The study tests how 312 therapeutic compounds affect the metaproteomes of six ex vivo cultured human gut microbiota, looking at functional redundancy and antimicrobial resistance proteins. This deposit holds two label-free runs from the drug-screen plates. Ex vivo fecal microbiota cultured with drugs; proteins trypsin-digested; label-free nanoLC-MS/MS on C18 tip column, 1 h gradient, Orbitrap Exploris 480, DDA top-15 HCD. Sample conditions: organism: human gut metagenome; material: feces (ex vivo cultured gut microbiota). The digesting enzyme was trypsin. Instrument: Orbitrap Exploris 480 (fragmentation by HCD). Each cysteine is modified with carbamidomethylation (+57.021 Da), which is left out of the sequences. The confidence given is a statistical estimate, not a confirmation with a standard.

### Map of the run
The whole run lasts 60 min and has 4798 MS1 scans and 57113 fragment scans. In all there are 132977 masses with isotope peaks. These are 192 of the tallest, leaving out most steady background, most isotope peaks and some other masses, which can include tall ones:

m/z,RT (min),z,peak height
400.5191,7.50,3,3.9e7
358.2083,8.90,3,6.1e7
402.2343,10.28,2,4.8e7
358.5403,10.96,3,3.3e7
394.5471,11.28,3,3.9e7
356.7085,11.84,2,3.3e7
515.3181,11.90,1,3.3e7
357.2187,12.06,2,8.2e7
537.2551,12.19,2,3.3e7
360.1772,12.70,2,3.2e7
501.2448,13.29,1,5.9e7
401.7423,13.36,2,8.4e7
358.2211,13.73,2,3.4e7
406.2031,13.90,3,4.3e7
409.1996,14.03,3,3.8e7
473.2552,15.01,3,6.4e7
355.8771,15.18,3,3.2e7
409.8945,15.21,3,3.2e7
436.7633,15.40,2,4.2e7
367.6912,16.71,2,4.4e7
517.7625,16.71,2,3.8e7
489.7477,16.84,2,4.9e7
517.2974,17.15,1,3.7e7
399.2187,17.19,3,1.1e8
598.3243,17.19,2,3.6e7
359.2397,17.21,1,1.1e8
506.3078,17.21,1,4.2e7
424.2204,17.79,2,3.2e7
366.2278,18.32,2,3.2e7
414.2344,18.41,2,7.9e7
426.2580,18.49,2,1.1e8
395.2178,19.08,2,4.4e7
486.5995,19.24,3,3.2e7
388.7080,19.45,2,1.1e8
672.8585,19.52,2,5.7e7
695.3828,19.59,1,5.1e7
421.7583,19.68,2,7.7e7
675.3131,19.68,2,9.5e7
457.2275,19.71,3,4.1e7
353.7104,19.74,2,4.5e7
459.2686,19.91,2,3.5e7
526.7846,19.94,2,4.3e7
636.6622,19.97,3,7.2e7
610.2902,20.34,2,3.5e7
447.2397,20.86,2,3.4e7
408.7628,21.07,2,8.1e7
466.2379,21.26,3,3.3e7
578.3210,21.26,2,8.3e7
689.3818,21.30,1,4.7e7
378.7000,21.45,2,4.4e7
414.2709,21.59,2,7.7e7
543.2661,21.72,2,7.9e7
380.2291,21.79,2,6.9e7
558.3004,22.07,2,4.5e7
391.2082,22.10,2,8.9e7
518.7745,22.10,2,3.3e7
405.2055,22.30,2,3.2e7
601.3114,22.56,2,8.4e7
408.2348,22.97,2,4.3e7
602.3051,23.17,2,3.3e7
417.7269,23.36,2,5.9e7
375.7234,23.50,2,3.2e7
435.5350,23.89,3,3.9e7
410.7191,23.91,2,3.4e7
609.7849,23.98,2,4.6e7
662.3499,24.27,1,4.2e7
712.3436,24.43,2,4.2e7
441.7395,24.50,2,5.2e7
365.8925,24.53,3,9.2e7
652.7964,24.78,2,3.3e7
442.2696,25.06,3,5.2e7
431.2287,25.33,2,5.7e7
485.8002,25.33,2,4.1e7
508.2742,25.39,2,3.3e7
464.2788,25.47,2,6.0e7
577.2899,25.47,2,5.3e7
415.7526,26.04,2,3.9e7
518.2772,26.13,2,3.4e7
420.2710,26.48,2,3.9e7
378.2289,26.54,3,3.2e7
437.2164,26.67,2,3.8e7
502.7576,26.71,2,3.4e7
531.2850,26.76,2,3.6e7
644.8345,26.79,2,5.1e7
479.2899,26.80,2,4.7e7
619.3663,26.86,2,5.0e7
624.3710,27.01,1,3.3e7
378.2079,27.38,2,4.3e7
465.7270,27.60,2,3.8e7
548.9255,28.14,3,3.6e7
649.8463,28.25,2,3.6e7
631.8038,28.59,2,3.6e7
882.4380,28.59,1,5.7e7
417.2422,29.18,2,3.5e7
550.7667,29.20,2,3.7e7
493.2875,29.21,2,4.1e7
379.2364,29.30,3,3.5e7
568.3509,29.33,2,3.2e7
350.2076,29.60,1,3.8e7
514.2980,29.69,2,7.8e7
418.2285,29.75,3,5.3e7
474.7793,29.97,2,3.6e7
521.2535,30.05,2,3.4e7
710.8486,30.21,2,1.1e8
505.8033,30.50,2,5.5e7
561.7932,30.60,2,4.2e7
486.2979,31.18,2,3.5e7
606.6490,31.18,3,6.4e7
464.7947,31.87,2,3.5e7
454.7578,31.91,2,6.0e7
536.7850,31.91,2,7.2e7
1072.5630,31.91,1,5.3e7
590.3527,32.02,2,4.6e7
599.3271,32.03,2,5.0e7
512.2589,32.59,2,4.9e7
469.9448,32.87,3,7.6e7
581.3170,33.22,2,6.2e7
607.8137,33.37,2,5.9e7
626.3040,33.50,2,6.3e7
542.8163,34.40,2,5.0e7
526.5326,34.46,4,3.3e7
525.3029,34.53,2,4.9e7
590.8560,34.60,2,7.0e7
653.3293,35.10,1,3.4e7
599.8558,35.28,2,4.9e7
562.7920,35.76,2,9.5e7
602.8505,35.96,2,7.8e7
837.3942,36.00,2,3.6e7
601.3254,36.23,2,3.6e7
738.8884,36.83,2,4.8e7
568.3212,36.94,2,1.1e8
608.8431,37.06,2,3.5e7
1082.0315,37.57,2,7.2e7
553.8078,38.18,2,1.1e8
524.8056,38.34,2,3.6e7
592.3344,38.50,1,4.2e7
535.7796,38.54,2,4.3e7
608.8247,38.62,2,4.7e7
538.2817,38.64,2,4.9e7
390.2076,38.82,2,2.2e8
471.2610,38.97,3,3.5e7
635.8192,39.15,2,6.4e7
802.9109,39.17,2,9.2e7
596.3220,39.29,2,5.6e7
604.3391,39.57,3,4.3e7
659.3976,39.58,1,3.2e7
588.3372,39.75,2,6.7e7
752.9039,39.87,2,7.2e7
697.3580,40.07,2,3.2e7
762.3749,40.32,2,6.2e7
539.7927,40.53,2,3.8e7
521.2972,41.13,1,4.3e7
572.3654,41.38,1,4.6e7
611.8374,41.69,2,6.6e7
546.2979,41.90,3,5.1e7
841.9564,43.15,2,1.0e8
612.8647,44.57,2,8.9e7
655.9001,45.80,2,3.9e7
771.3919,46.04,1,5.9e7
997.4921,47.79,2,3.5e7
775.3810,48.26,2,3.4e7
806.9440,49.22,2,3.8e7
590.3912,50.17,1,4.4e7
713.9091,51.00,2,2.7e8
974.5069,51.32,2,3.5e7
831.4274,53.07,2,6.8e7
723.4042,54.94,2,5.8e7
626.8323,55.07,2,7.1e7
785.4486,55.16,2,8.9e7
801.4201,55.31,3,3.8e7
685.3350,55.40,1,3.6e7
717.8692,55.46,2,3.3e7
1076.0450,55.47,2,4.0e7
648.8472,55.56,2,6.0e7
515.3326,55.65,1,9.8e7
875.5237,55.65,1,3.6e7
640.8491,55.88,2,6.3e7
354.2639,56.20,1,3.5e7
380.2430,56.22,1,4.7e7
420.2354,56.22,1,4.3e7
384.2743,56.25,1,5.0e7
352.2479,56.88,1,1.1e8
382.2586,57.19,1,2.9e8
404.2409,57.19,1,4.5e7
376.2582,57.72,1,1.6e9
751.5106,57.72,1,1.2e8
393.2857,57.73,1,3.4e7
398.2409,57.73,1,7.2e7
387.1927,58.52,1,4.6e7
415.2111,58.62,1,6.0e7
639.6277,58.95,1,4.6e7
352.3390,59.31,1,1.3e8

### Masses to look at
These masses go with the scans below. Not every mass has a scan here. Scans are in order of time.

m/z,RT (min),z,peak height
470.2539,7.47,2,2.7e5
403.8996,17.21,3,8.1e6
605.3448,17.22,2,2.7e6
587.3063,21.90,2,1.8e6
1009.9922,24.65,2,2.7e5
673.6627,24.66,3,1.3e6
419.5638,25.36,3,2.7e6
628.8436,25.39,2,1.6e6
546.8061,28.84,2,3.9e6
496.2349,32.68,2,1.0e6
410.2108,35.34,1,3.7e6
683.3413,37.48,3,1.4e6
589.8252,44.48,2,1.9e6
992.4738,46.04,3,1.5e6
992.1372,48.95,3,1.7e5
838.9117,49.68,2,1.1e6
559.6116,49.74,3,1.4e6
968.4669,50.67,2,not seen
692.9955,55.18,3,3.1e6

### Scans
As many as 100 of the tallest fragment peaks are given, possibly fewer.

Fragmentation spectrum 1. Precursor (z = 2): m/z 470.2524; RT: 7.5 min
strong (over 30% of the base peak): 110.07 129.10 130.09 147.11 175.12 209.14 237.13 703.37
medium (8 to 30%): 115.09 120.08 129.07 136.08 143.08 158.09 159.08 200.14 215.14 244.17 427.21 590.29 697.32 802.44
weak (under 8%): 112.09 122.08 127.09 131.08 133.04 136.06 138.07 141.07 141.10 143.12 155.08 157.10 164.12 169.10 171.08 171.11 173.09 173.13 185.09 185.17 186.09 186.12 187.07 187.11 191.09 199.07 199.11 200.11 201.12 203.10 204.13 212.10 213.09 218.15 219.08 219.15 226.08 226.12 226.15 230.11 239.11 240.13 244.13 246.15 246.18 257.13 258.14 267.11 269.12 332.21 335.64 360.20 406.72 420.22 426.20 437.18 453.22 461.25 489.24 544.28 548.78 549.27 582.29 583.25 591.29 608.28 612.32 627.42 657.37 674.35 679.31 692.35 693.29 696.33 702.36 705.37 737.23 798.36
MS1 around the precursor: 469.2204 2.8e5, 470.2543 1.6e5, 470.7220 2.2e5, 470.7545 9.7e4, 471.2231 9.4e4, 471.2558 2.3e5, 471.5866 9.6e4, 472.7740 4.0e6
Candidates:
1. HVLTENAR, secure, 99%
Peak labels: y1 175.12; y2 246.15; y3 360.20; y4 489.24; y5 590.29; y6 703.37; y7 802.44; b2 237.13; y1-NH3 158.09; b3-H2O 332.21; a2 209.14; prec-H2O++ 461.25; Imm-H 110.07; Imm-R-NH3 112.09

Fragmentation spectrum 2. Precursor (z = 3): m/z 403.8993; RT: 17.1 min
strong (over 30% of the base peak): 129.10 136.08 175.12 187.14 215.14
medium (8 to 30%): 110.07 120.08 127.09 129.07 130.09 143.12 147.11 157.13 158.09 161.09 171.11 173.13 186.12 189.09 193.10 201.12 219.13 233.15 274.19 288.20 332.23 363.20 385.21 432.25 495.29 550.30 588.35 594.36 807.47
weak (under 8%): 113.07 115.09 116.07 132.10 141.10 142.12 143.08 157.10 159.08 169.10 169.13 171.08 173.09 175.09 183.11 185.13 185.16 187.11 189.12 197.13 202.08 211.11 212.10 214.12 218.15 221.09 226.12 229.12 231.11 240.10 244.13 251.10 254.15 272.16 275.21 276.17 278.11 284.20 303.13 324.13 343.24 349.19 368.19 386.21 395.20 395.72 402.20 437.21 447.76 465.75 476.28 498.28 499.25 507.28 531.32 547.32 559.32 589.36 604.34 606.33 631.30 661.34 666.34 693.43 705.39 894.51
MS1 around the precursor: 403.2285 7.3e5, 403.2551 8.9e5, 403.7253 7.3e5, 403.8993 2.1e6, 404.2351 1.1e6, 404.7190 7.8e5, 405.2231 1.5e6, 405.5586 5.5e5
Candidates:
1. TITSNVVYGKK, secure, 99%
Peak labels: y1 147.11; y2 275.21; y3 332.23; y4 495.29; y5 594.36; y6 693.43; y7 807.47; y8 894.51; y8++ 447.76; y9++ 498.28; b2 215.14; y1-H2O 129.10; y1-NH3 130.09; b2-H2O 197.13; b4-H2O 385.21; b5-H2O 499.25; a2 187.14; int. TSN 303.13; int. YGK 349.19; int. TSNV 402.20; Imm-Y 136.08

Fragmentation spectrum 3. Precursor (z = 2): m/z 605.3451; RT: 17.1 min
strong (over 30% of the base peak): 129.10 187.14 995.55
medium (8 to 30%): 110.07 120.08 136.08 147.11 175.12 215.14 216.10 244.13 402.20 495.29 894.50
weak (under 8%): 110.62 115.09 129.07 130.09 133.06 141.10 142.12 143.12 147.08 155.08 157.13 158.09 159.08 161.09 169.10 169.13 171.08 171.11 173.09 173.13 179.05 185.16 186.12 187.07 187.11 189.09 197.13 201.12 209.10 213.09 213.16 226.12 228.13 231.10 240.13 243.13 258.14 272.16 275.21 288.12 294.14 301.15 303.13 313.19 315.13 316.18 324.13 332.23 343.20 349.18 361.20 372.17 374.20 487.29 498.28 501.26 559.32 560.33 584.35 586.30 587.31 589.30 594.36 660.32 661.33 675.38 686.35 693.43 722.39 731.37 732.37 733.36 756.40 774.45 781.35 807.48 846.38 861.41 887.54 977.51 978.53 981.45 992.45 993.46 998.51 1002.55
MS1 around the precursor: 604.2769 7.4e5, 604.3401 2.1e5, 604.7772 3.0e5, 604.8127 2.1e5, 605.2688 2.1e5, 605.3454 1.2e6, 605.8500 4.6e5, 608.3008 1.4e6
The same neutral mass as scan 2, in a different charge state and at about the same time. Recurring here: that scan's y2, y3, y4, y5, y6, y7, y8 and y9++.
Candidates:
1. TITSNVVYGKK, secure, 99%
Peak labels: y1 147.11; y2 275.21; y3 332.23; y4 495.29; y5 594.36; y6 693.43; y7 807.48; y8 894.50; y9 995.55; y9++ 498.28; b2 215.14; b3 316.18; y1-H2O 129.10; y1-NH3 130.09; y9-NH3 978.53; b2-H2O 197.13; a2 187.14; int. TS-CO 161.09; int. TS-H2O 171.08; int. GK 186.12; int. TS 189.09; int. SNV 301.15; int. TSN 303.13; int. NVV 313.19; int. YGK 349.18; int. TSNV 402.20; Imm-Y 136.08

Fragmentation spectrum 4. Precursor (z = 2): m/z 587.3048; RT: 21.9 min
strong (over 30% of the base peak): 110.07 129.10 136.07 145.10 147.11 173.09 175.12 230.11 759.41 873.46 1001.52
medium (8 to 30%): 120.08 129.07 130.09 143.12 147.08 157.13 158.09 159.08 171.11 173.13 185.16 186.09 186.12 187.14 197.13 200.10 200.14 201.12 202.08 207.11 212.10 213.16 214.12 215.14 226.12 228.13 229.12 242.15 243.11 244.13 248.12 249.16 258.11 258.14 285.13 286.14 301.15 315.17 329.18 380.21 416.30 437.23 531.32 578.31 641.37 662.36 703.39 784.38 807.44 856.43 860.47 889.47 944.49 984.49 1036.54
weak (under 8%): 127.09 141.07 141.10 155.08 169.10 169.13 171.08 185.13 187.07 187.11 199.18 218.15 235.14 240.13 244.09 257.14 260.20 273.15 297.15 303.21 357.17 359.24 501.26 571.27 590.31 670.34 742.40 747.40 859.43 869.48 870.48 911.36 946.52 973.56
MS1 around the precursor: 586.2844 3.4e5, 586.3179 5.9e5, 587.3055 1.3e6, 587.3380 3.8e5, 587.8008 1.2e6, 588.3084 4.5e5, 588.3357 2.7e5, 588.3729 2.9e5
Candidates:
1. TAGANPMDLKR, secure, 99%
Peak labels: y1 175.12; y2 303.21; y4 531.32; y5 662.36; y6 759.41; y6++ 380.21; y7 873.46; y7++ 437.23; y8 944.49; y9 1001.52; y9++ 501.26; b2 173.09; b3 230.11; b4 301.15; y1-NH3 158.09; y7-NH3 856.43; y9-NH3 984.49; b2-H2O 155.08; b3-H2O 212.10; a2 145.10; a4 273.15; int. AGA 200.10; int. GAN 243.11

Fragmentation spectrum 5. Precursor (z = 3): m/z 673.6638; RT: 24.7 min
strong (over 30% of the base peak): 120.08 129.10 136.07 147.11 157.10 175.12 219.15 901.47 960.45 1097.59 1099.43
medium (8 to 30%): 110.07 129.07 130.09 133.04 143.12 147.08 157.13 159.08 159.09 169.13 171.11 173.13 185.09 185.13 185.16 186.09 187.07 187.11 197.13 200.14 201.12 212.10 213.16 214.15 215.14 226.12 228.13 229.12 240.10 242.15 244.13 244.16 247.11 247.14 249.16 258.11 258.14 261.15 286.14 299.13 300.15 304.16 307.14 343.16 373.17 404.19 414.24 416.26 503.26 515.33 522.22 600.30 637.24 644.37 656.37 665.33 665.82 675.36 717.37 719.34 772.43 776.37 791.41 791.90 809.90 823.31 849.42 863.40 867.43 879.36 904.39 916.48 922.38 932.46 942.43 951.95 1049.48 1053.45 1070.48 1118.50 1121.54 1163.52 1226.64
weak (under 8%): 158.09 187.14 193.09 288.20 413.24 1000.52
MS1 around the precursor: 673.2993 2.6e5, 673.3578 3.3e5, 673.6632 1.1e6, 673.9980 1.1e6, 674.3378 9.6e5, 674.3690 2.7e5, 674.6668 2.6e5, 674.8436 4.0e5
Candidates:
1. VGEDGPTHEPVEQEVQIR, secure, 99%
Peak labels: y1 175.12; y2 288.20; y3 416.26; y4 515.33; y5 644.37; y6 772.43; y7 901.47; y8 1000.52; y9 1097.59; y10 1226.64; y14++ 809.90; y15++ 867.43; y17++ 960.45; b2 157.10; b3 286.14; b9 922.38; b11 1118.50; y1-NH3 158.09; y17-NH3++ 951.95; b9-H2O 904.39; a2 129.10; a3 258.14; Imm-H 110.07

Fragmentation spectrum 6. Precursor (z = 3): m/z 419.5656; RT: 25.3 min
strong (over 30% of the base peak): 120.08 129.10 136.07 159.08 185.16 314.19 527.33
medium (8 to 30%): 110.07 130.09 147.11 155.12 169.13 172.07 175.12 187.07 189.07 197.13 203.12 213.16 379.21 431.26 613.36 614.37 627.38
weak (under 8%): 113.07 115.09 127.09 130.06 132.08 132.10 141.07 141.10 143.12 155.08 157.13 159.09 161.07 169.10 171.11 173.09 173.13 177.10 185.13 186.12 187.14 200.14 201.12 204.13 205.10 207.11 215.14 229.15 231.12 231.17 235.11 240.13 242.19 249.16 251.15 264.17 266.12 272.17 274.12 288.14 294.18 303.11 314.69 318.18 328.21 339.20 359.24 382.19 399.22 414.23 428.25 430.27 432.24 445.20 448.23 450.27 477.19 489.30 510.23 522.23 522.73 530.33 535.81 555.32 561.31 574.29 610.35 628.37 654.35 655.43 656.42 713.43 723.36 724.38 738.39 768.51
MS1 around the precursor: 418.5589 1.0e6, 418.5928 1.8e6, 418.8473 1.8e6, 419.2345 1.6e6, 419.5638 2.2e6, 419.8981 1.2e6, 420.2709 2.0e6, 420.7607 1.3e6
Candidates:
1. DAGNMLKPALAR, probable, 90%
Peak labels: y1 175.12; y3 359.24; y4 430.27; y5 527.33; y5++ 264.17; y6 655.43; y6++ 328.21; y7 768.51; y8++ 450.27; y10++ 535.81; b2 187.07; a2 159.08

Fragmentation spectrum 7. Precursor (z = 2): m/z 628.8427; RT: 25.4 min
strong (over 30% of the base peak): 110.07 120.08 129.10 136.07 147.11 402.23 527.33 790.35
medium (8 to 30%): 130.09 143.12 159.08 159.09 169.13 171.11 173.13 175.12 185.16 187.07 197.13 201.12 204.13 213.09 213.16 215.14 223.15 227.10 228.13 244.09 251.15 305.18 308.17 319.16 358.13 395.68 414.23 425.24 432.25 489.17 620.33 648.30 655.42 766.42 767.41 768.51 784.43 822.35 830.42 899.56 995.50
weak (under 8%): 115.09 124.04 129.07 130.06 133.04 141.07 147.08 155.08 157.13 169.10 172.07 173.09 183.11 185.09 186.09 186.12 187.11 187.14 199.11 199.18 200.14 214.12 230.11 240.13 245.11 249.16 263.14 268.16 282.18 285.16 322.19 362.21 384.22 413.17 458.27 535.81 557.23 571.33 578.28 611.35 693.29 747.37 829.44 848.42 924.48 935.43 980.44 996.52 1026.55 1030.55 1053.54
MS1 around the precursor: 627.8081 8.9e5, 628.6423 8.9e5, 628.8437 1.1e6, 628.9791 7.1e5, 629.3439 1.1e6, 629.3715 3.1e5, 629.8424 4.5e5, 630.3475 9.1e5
The same neutral mass as scan 6, at another charge and at about the same time. Shared peaks include that scan's b2, y1, y5, y6, y7 and y10++.
Candidates:
1. DAGNMLKPALAR, secure, 99%
Peak labels: y1 175.12; y5 527.33; y6 655.42; y7 768.51; y8 899.56; y10++ 535.81; y11++ 571.33; b2 187.07; b3 244.09; b4 358.13; b5 489.17; a2 159.08; prec-NH3++ 620.33

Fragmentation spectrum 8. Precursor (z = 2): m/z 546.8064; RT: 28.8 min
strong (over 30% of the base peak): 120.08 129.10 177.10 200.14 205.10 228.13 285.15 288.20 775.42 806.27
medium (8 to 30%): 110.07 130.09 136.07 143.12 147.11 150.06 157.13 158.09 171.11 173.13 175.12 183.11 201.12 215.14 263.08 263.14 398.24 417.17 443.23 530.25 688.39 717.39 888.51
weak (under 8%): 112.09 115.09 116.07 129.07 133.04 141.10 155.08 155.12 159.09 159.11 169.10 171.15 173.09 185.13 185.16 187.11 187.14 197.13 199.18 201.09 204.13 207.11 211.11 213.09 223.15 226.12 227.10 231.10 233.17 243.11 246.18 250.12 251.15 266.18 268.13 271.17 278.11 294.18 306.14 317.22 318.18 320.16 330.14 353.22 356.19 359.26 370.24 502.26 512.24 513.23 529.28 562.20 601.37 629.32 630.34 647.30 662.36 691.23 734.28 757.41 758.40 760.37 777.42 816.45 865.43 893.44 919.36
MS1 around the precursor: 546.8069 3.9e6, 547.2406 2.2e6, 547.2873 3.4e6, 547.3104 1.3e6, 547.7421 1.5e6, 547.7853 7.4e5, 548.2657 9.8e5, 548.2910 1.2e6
Candidates:
1. GFISSNQLVK, secure, 99%
Peak labels: y1 147.11; y2 246.18; y3 359.26; y5 601.37; y6 688.39; y7 775.42; y8 888.51; b2 205.10; b3 318.18; y1-H2O 129.10; y1-NH3 130.09; y7-H2O 757.41; y7-NH3 758.40; a2 177.10; int. SNQ 330.14; int. NQL 356.19; int. SSNQ 417.17; Imm-F 120.08

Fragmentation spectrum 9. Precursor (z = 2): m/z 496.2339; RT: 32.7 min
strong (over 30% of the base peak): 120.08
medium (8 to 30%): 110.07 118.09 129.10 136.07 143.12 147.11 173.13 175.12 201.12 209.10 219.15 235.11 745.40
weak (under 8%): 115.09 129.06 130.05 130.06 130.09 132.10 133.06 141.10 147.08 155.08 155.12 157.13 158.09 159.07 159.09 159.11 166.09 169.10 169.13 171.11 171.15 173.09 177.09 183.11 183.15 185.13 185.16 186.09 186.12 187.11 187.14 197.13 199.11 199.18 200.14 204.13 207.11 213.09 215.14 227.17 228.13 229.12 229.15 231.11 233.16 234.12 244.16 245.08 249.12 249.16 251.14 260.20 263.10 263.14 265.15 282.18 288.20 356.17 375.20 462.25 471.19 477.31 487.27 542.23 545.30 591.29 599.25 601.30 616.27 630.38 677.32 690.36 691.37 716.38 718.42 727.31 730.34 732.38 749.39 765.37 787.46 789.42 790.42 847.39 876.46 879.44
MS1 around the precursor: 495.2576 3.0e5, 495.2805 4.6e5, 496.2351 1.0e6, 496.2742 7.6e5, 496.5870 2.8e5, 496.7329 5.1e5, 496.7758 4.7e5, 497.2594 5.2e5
Candidates:
1. AHFDAGQFV, probable, 85%
Peak labels: y1 118.09; y2 265.15; b2 209.10; b3 356.17; b4 471.19; b5 542.23; b6 599.25; b7 727.31; y3-H2O 375.20; Imm-H 110.07; Imm-F 120.08

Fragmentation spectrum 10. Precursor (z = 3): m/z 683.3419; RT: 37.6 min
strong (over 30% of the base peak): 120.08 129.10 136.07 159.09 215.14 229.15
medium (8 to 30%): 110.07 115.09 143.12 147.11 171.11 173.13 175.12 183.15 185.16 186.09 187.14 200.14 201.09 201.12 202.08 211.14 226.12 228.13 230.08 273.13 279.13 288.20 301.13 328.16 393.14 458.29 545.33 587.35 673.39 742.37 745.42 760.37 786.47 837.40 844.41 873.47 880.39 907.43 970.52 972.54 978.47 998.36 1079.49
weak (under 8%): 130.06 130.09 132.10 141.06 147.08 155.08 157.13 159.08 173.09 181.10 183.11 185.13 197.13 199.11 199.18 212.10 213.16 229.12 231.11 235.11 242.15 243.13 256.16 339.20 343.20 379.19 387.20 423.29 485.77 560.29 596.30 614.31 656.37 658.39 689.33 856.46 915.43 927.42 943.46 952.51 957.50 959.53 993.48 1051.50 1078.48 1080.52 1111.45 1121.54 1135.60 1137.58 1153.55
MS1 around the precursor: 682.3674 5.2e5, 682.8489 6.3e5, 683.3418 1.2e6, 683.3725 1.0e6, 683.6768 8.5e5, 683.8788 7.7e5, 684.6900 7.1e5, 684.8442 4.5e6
Candidates:
1. NWIDKEEYPQSAAIDLR, secure, 99%
Peak labels: y1 175.12; y2 288.20; y5 587.35; y6 658.39; y7 745.42; y8 873.47; y9 970.52; y9++ 485.77; b2 301.13; b7 915.43; b8 1078.48; y8-NH3 856.46; y9-H2O 952.51; a2 273.13; int. SAAI 343.20; Imm-Y 136.07; Imm-W 159.09

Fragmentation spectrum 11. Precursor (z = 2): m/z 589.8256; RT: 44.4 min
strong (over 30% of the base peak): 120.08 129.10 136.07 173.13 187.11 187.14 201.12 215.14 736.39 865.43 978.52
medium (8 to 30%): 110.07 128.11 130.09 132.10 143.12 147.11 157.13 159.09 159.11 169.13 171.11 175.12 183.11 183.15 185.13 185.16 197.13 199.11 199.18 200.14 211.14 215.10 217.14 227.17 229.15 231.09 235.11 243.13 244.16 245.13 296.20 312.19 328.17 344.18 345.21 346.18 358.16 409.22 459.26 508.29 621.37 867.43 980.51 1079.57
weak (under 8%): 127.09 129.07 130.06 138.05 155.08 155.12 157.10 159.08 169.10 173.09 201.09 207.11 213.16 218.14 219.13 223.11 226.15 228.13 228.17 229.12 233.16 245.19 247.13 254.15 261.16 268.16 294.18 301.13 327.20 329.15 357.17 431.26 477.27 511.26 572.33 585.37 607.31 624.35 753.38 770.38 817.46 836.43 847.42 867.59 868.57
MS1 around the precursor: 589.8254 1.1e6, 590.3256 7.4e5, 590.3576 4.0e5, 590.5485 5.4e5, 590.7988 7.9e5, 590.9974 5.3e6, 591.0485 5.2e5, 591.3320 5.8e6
Candidates:
1. VTIEDLVAYR, secure, 99%
Peak labels: y1 175.12; y3 409.22; y4 508.29; y5 621.37; y6 736.39; y7 865.43; y8 978.52; y9 1079.57; b2 201.12; y7-H2O 847.42; b2-H2O 183.11; b3-H2O 296.20; a2 173.13; int. TIE 344.18; int. IED 358.16; Imm-Y 136.07

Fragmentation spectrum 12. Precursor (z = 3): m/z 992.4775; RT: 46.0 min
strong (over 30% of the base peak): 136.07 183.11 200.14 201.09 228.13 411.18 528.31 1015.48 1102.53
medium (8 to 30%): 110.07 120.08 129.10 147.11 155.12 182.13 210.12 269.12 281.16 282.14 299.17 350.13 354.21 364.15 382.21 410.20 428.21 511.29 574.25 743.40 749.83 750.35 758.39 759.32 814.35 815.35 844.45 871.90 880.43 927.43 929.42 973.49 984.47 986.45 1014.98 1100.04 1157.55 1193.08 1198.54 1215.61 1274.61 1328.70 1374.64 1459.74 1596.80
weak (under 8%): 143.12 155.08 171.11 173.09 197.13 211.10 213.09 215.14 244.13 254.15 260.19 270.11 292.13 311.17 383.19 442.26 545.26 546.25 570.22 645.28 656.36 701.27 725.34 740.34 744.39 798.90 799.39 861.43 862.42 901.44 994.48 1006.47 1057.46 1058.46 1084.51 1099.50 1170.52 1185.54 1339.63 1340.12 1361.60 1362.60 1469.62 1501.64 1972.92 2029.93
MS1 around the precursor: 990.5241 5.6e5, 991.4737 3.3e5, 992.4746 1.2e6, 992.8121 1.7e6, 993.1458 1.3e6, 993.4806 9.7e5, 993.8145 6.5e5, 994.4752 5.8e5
Candidates:
1. QVAEYADGIGPDYHMLIEETSQPGNIK, secure, 99%
Peak labels: y1 147.11; y2 260.19; y5 528.31; y6 656.36; y7 743.40; y8 844.45; y9 973.49; y10 1102.53; y11 1215.61; y12 1328.70; y13 1459.74; y14 1596.80; y14++ 798.90; y15++ 880.43; y18++ 1014.98; y20++ 1100.04; y21++ 1157.55; y23++ 1274.61; y25++ 1374.64; b2 228.13; b3 299.17; b4 428.21; y1-H2O 129.10; y5-NH3 511.29; y18-NH3++ 1006.47; b2-H2O 210.12; b2-NH3 211.10; b3-H2O 281.16; b3-NH3 282.14; b4-H2O 410.20; b4-NH3 411.18; b5-NH3 574.25; b6-NH3 645.28; b7-H2O 759.32; b9-H2O 929.42; b12-H2O 1198.54; b13-H2O 1361.60; b14-H2O++ 749.83; b15-H2O++ 815.35; b16-H2O++ 871.90; b19-H2O++ 1057.46; a2 200.14; int. VA-CO 143.12; int. GP 155.08; int. VA 171.11; int. AE-CO 173.09; int. AE 201.09; int. PD 213.09; int. PGN 269.12; int. GPD 270.11; int. YAD 350.13; int. AEY 364.15; int. PGNI 382.21; int. IGPD 383.19; Imm-H 110.07; Imm-Y 136.07; y18++ M+1 1015.48; b13-H2O M+1 1362.60

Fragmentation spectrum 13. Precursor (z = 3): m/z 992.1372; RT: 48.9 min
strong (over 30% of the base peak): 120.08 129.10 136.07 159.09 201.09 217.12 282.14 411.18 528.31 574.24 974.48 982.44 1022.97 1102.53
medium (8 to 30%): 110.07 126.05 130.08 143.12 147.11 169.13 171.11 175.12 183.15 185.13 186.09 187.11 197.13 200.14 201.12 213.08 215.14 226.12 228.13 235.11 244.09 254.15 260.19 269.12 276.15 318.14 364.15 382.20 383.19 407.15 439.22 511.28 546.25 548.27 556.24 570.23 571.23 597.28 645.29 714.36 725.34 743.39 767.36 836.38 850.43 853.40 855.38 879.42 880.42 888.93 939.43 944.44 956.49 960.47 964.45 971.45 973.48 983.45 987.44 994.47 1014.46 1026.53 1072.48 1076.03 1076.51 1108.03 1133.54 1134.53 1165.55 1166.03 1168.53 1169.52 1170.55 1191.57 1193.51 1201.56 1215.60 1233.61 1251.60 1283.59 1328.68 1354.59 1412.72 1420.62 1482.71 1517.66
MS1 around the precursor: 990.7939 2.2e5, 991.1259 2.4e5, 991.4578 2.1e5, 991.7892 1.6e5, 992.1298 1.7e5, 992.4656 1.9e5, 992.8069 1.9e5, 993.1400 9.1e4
Relative to scan 12, the neutral mass is about 1.02 Da lighter. Shared peaks include scan 12's y1, y2, y5, y7, y9, y10, y11 and y12.
Candidates:
1. (pyro)-QVAEYADGIGPDYHM(ox)LIEETSQPGNIK, secure, 99%
Peak labels: y1 147.11; y2 260.19; y5 528.31; y7 743.39; y9 973.48; y10 1102.53; y11 1215.60; y12 1328.68; y17++ 994.47; y18++ 1022.97; y20++ 1108.03; y21++ 1165.55; b3 282.14; b4 411.18; b5 574.24; b6 645.29; b10 987.44; y1-H2O 129.10; y1-NH3 130.08; y5-NH3 511.28; y9-NH3 956.49; y15-H2O++ 879.42; y18-NH3++ 1014.46; y20-CH4SO++ 1076.03; y21-CH4SO++ 1133.54; b5-H2O 556.24; a3 254.15; a4 383.19; a5 546.25; int. GIG 228.13; int. ADG 244.09; int. PGN 269.12; int. AEY 364.15; int. PGNI 382.20; int. YADG 407.15; Imm-H 110.07; Imm-Y 136.07

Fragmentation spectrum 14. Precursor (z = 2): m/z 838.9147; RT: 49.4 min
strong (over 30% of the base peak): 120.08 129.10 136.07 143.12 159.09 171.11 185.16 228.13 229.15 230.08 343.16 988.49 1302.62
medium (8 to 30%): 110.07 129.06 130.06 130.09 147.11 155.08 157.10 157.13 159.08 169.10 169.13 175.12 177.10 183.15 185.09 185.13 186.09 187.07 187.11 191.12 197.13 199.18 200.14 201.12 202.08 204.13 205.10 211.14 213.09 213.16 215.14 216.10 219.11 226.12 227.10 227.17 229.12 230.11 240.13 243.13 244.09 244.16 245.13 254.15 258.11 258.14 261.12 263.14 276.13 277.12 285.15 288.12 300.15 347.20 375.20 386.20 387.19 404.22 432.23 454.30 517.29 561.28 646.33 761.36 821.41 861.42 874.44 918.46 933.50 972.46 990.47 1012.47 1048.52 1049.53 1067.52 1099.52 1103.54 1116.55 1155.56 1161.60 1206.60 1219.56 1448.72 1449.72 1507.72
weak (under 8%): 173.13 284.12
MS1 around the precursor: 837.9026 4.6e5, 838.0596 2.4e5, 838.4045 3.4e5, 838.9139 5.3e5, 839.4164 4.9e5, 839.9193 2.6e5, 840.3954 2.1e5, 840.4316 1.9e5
Candidates:
1. AVGFWQNLDELQEK, secure, 99%
Peak labels: y1 147.11; y3 404.22; y4 517.29; y5 646.33; y6 761.36; y7 874.44; y8 988.49; y9 1116.55; y10 1302.62; b2 171.11; b3 228.13; b4 375.20; b5 561.28; y1-H2O 129.10; y1-NH3 130.09; y2-H2O 258.14; y3-H2O 386.20; y3-NH3 387.19; y9-NH3 1099.52; a2 143.12; a3 200.14; a4 347.20; int. NLD 343.16; Imm-F 120.08; Imm-W 159.09

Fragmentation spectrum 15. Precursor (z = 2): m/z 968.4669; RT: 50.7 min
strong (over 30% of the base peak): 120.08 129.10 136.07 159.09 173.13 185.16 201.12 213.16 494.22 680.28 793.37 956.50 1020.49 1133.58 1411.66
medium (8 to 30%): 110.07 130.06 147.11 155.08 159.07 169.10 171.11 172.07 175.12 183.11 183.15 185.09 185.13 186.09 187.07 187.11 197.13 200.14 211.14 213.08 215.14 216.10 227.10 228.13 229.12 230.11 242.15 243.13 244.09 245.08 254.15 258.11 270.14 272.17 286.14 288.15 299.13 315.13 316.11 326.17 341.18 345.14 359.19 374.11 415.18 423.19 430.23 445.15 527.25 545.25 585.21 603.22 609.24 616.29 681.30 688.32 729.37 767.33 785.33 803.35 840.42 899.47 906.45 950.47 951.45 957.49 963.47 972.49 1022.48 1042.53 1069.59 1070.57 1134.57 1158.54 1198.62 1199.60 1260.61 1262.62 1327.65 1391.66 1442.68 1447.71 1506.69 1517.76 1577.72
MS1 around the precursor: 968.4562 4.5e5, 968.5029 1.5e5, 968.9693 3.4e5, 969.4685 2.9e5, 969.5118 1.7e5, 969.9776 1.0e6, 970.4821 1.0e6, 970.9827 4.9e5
Candidates:
1. SISAADEEIGGLIADAM(ox)EK, secure, 99%
Peak labels: y1 147.11; y3 423.19; y4 494.22; y5 609.24; y6 680.28; y7 793.37; y8 906.45; y9 963.47; y10 1020.49; y11 1133.58; y12 1262.62; y13 1391.66; y14 1506.69; y15 1577.72; b2 201.12; b3 288.15; b4 359.19; b5 430.23; b6 545.25; b8 803.35; b14 1327.65; b15 1442.68; y1-H2O 129.10; y6-CH4SO 616.29; y7-CH4SO 729.37; y10-CH4SO 956.50; y12-CH4SO 1198.62; b2-H2O 183.11; b3-H2O 270.14; b4-H2O 341.18; b6-H2O 527.25; b8-H2O 785.33; a2 173.13; int. IGG 228.13; int. SAA 230.11; int. AAD 258.11; int. ADE 316.11; int. SAAD 345.14; int. DEE 374.11

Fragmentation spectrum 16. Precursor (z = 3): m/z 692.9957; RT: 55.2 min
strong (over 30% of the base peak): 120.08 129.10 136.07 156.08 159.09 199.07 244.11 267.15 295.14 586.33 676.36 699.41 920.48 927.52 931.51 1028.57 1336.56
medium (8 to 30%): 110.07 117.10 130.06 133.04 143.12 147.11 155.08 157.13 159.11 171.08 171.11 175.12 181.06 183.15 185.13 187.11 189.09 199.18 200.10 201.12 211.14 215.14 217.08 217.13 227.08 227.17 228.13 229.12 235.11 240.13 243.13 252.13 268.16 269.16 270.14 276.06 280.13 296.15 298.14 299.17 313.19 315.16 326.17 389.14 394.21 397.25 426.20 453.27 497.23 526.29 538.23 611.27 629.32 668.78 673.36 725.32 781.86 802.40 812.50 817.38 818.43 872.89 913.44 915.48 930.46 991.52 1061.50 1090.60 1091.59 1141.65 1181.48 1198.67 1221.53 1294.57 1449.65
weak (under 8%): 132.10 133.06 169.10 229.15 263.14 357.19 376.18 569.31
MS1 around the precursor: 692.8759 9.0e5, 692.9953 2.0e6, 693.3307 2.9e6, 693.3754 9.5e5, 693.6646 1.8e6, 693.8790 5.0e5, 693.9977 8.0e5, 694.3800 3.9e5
Candidates:
1. ESVQALIDCMQEFEKLH, secure, 99%
Peak labels: y1 156.08; y2 269.16; y3 397.25; y4 526.29; y5 673.36; y6 802.40; y7 930.46; y8 1061.50; y9 1221.53; y9++ 611.27; y10 1336.56; y10++ 668.78; y11 1449.65; y11++ 725.32; y12++ 781.86; y13++ 817.38; b2 217.08; y7-NH3 913.44; b2-H2O 199.07; b3-H2O 298.14; b4-H2O 426.20; b5-H2O 497.23; a2 189.09; int. QAL 313.19; int. SVQ 315.16; int. IDC 389.14; Imm-H 110.07; Imm-F 120.08; Imm-C(cam) 133.04

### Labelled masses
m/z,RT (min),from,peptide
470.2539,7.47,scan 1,HVLTENAR
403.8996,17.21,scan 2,TITSNVVYGKK
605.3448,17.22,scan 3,TITSNVVYGKK
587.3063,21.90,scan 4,TAGANPMDLKR
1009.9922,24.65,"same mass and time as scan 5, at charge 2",VGEDGPTHEPVEQEVQIR
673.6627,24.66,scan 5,VGEDGPTHEPVEQEVQIR
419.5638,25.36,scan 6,DAGNMLKPALAR
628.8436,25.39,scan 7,DAGNMLKPALAR
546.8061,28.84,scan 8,GFISSNQLVK
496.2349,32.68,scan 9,AHFDAGQFV
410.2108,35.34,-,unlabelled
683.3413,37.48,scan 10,NWIDKEEYPQSAAIDLR
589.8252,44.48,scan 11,VTIEDLVAYR
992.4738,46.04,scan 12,QVAEYADGIGPDYHMLIEETSQPGNIK
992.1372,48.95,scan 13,(pyro)-QVAEYADGIGPDYHM(ox)LIEETSQPGNIK
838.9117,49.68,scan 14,AVGFWQNLDELQEK
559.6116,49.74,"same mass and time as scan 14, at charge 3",AVGFWQNLDELQEK
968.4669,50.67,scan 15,SISAADEEIGGLIADAM(ox)EK
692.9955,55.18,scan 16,ESVQALIDCMQEFEKLH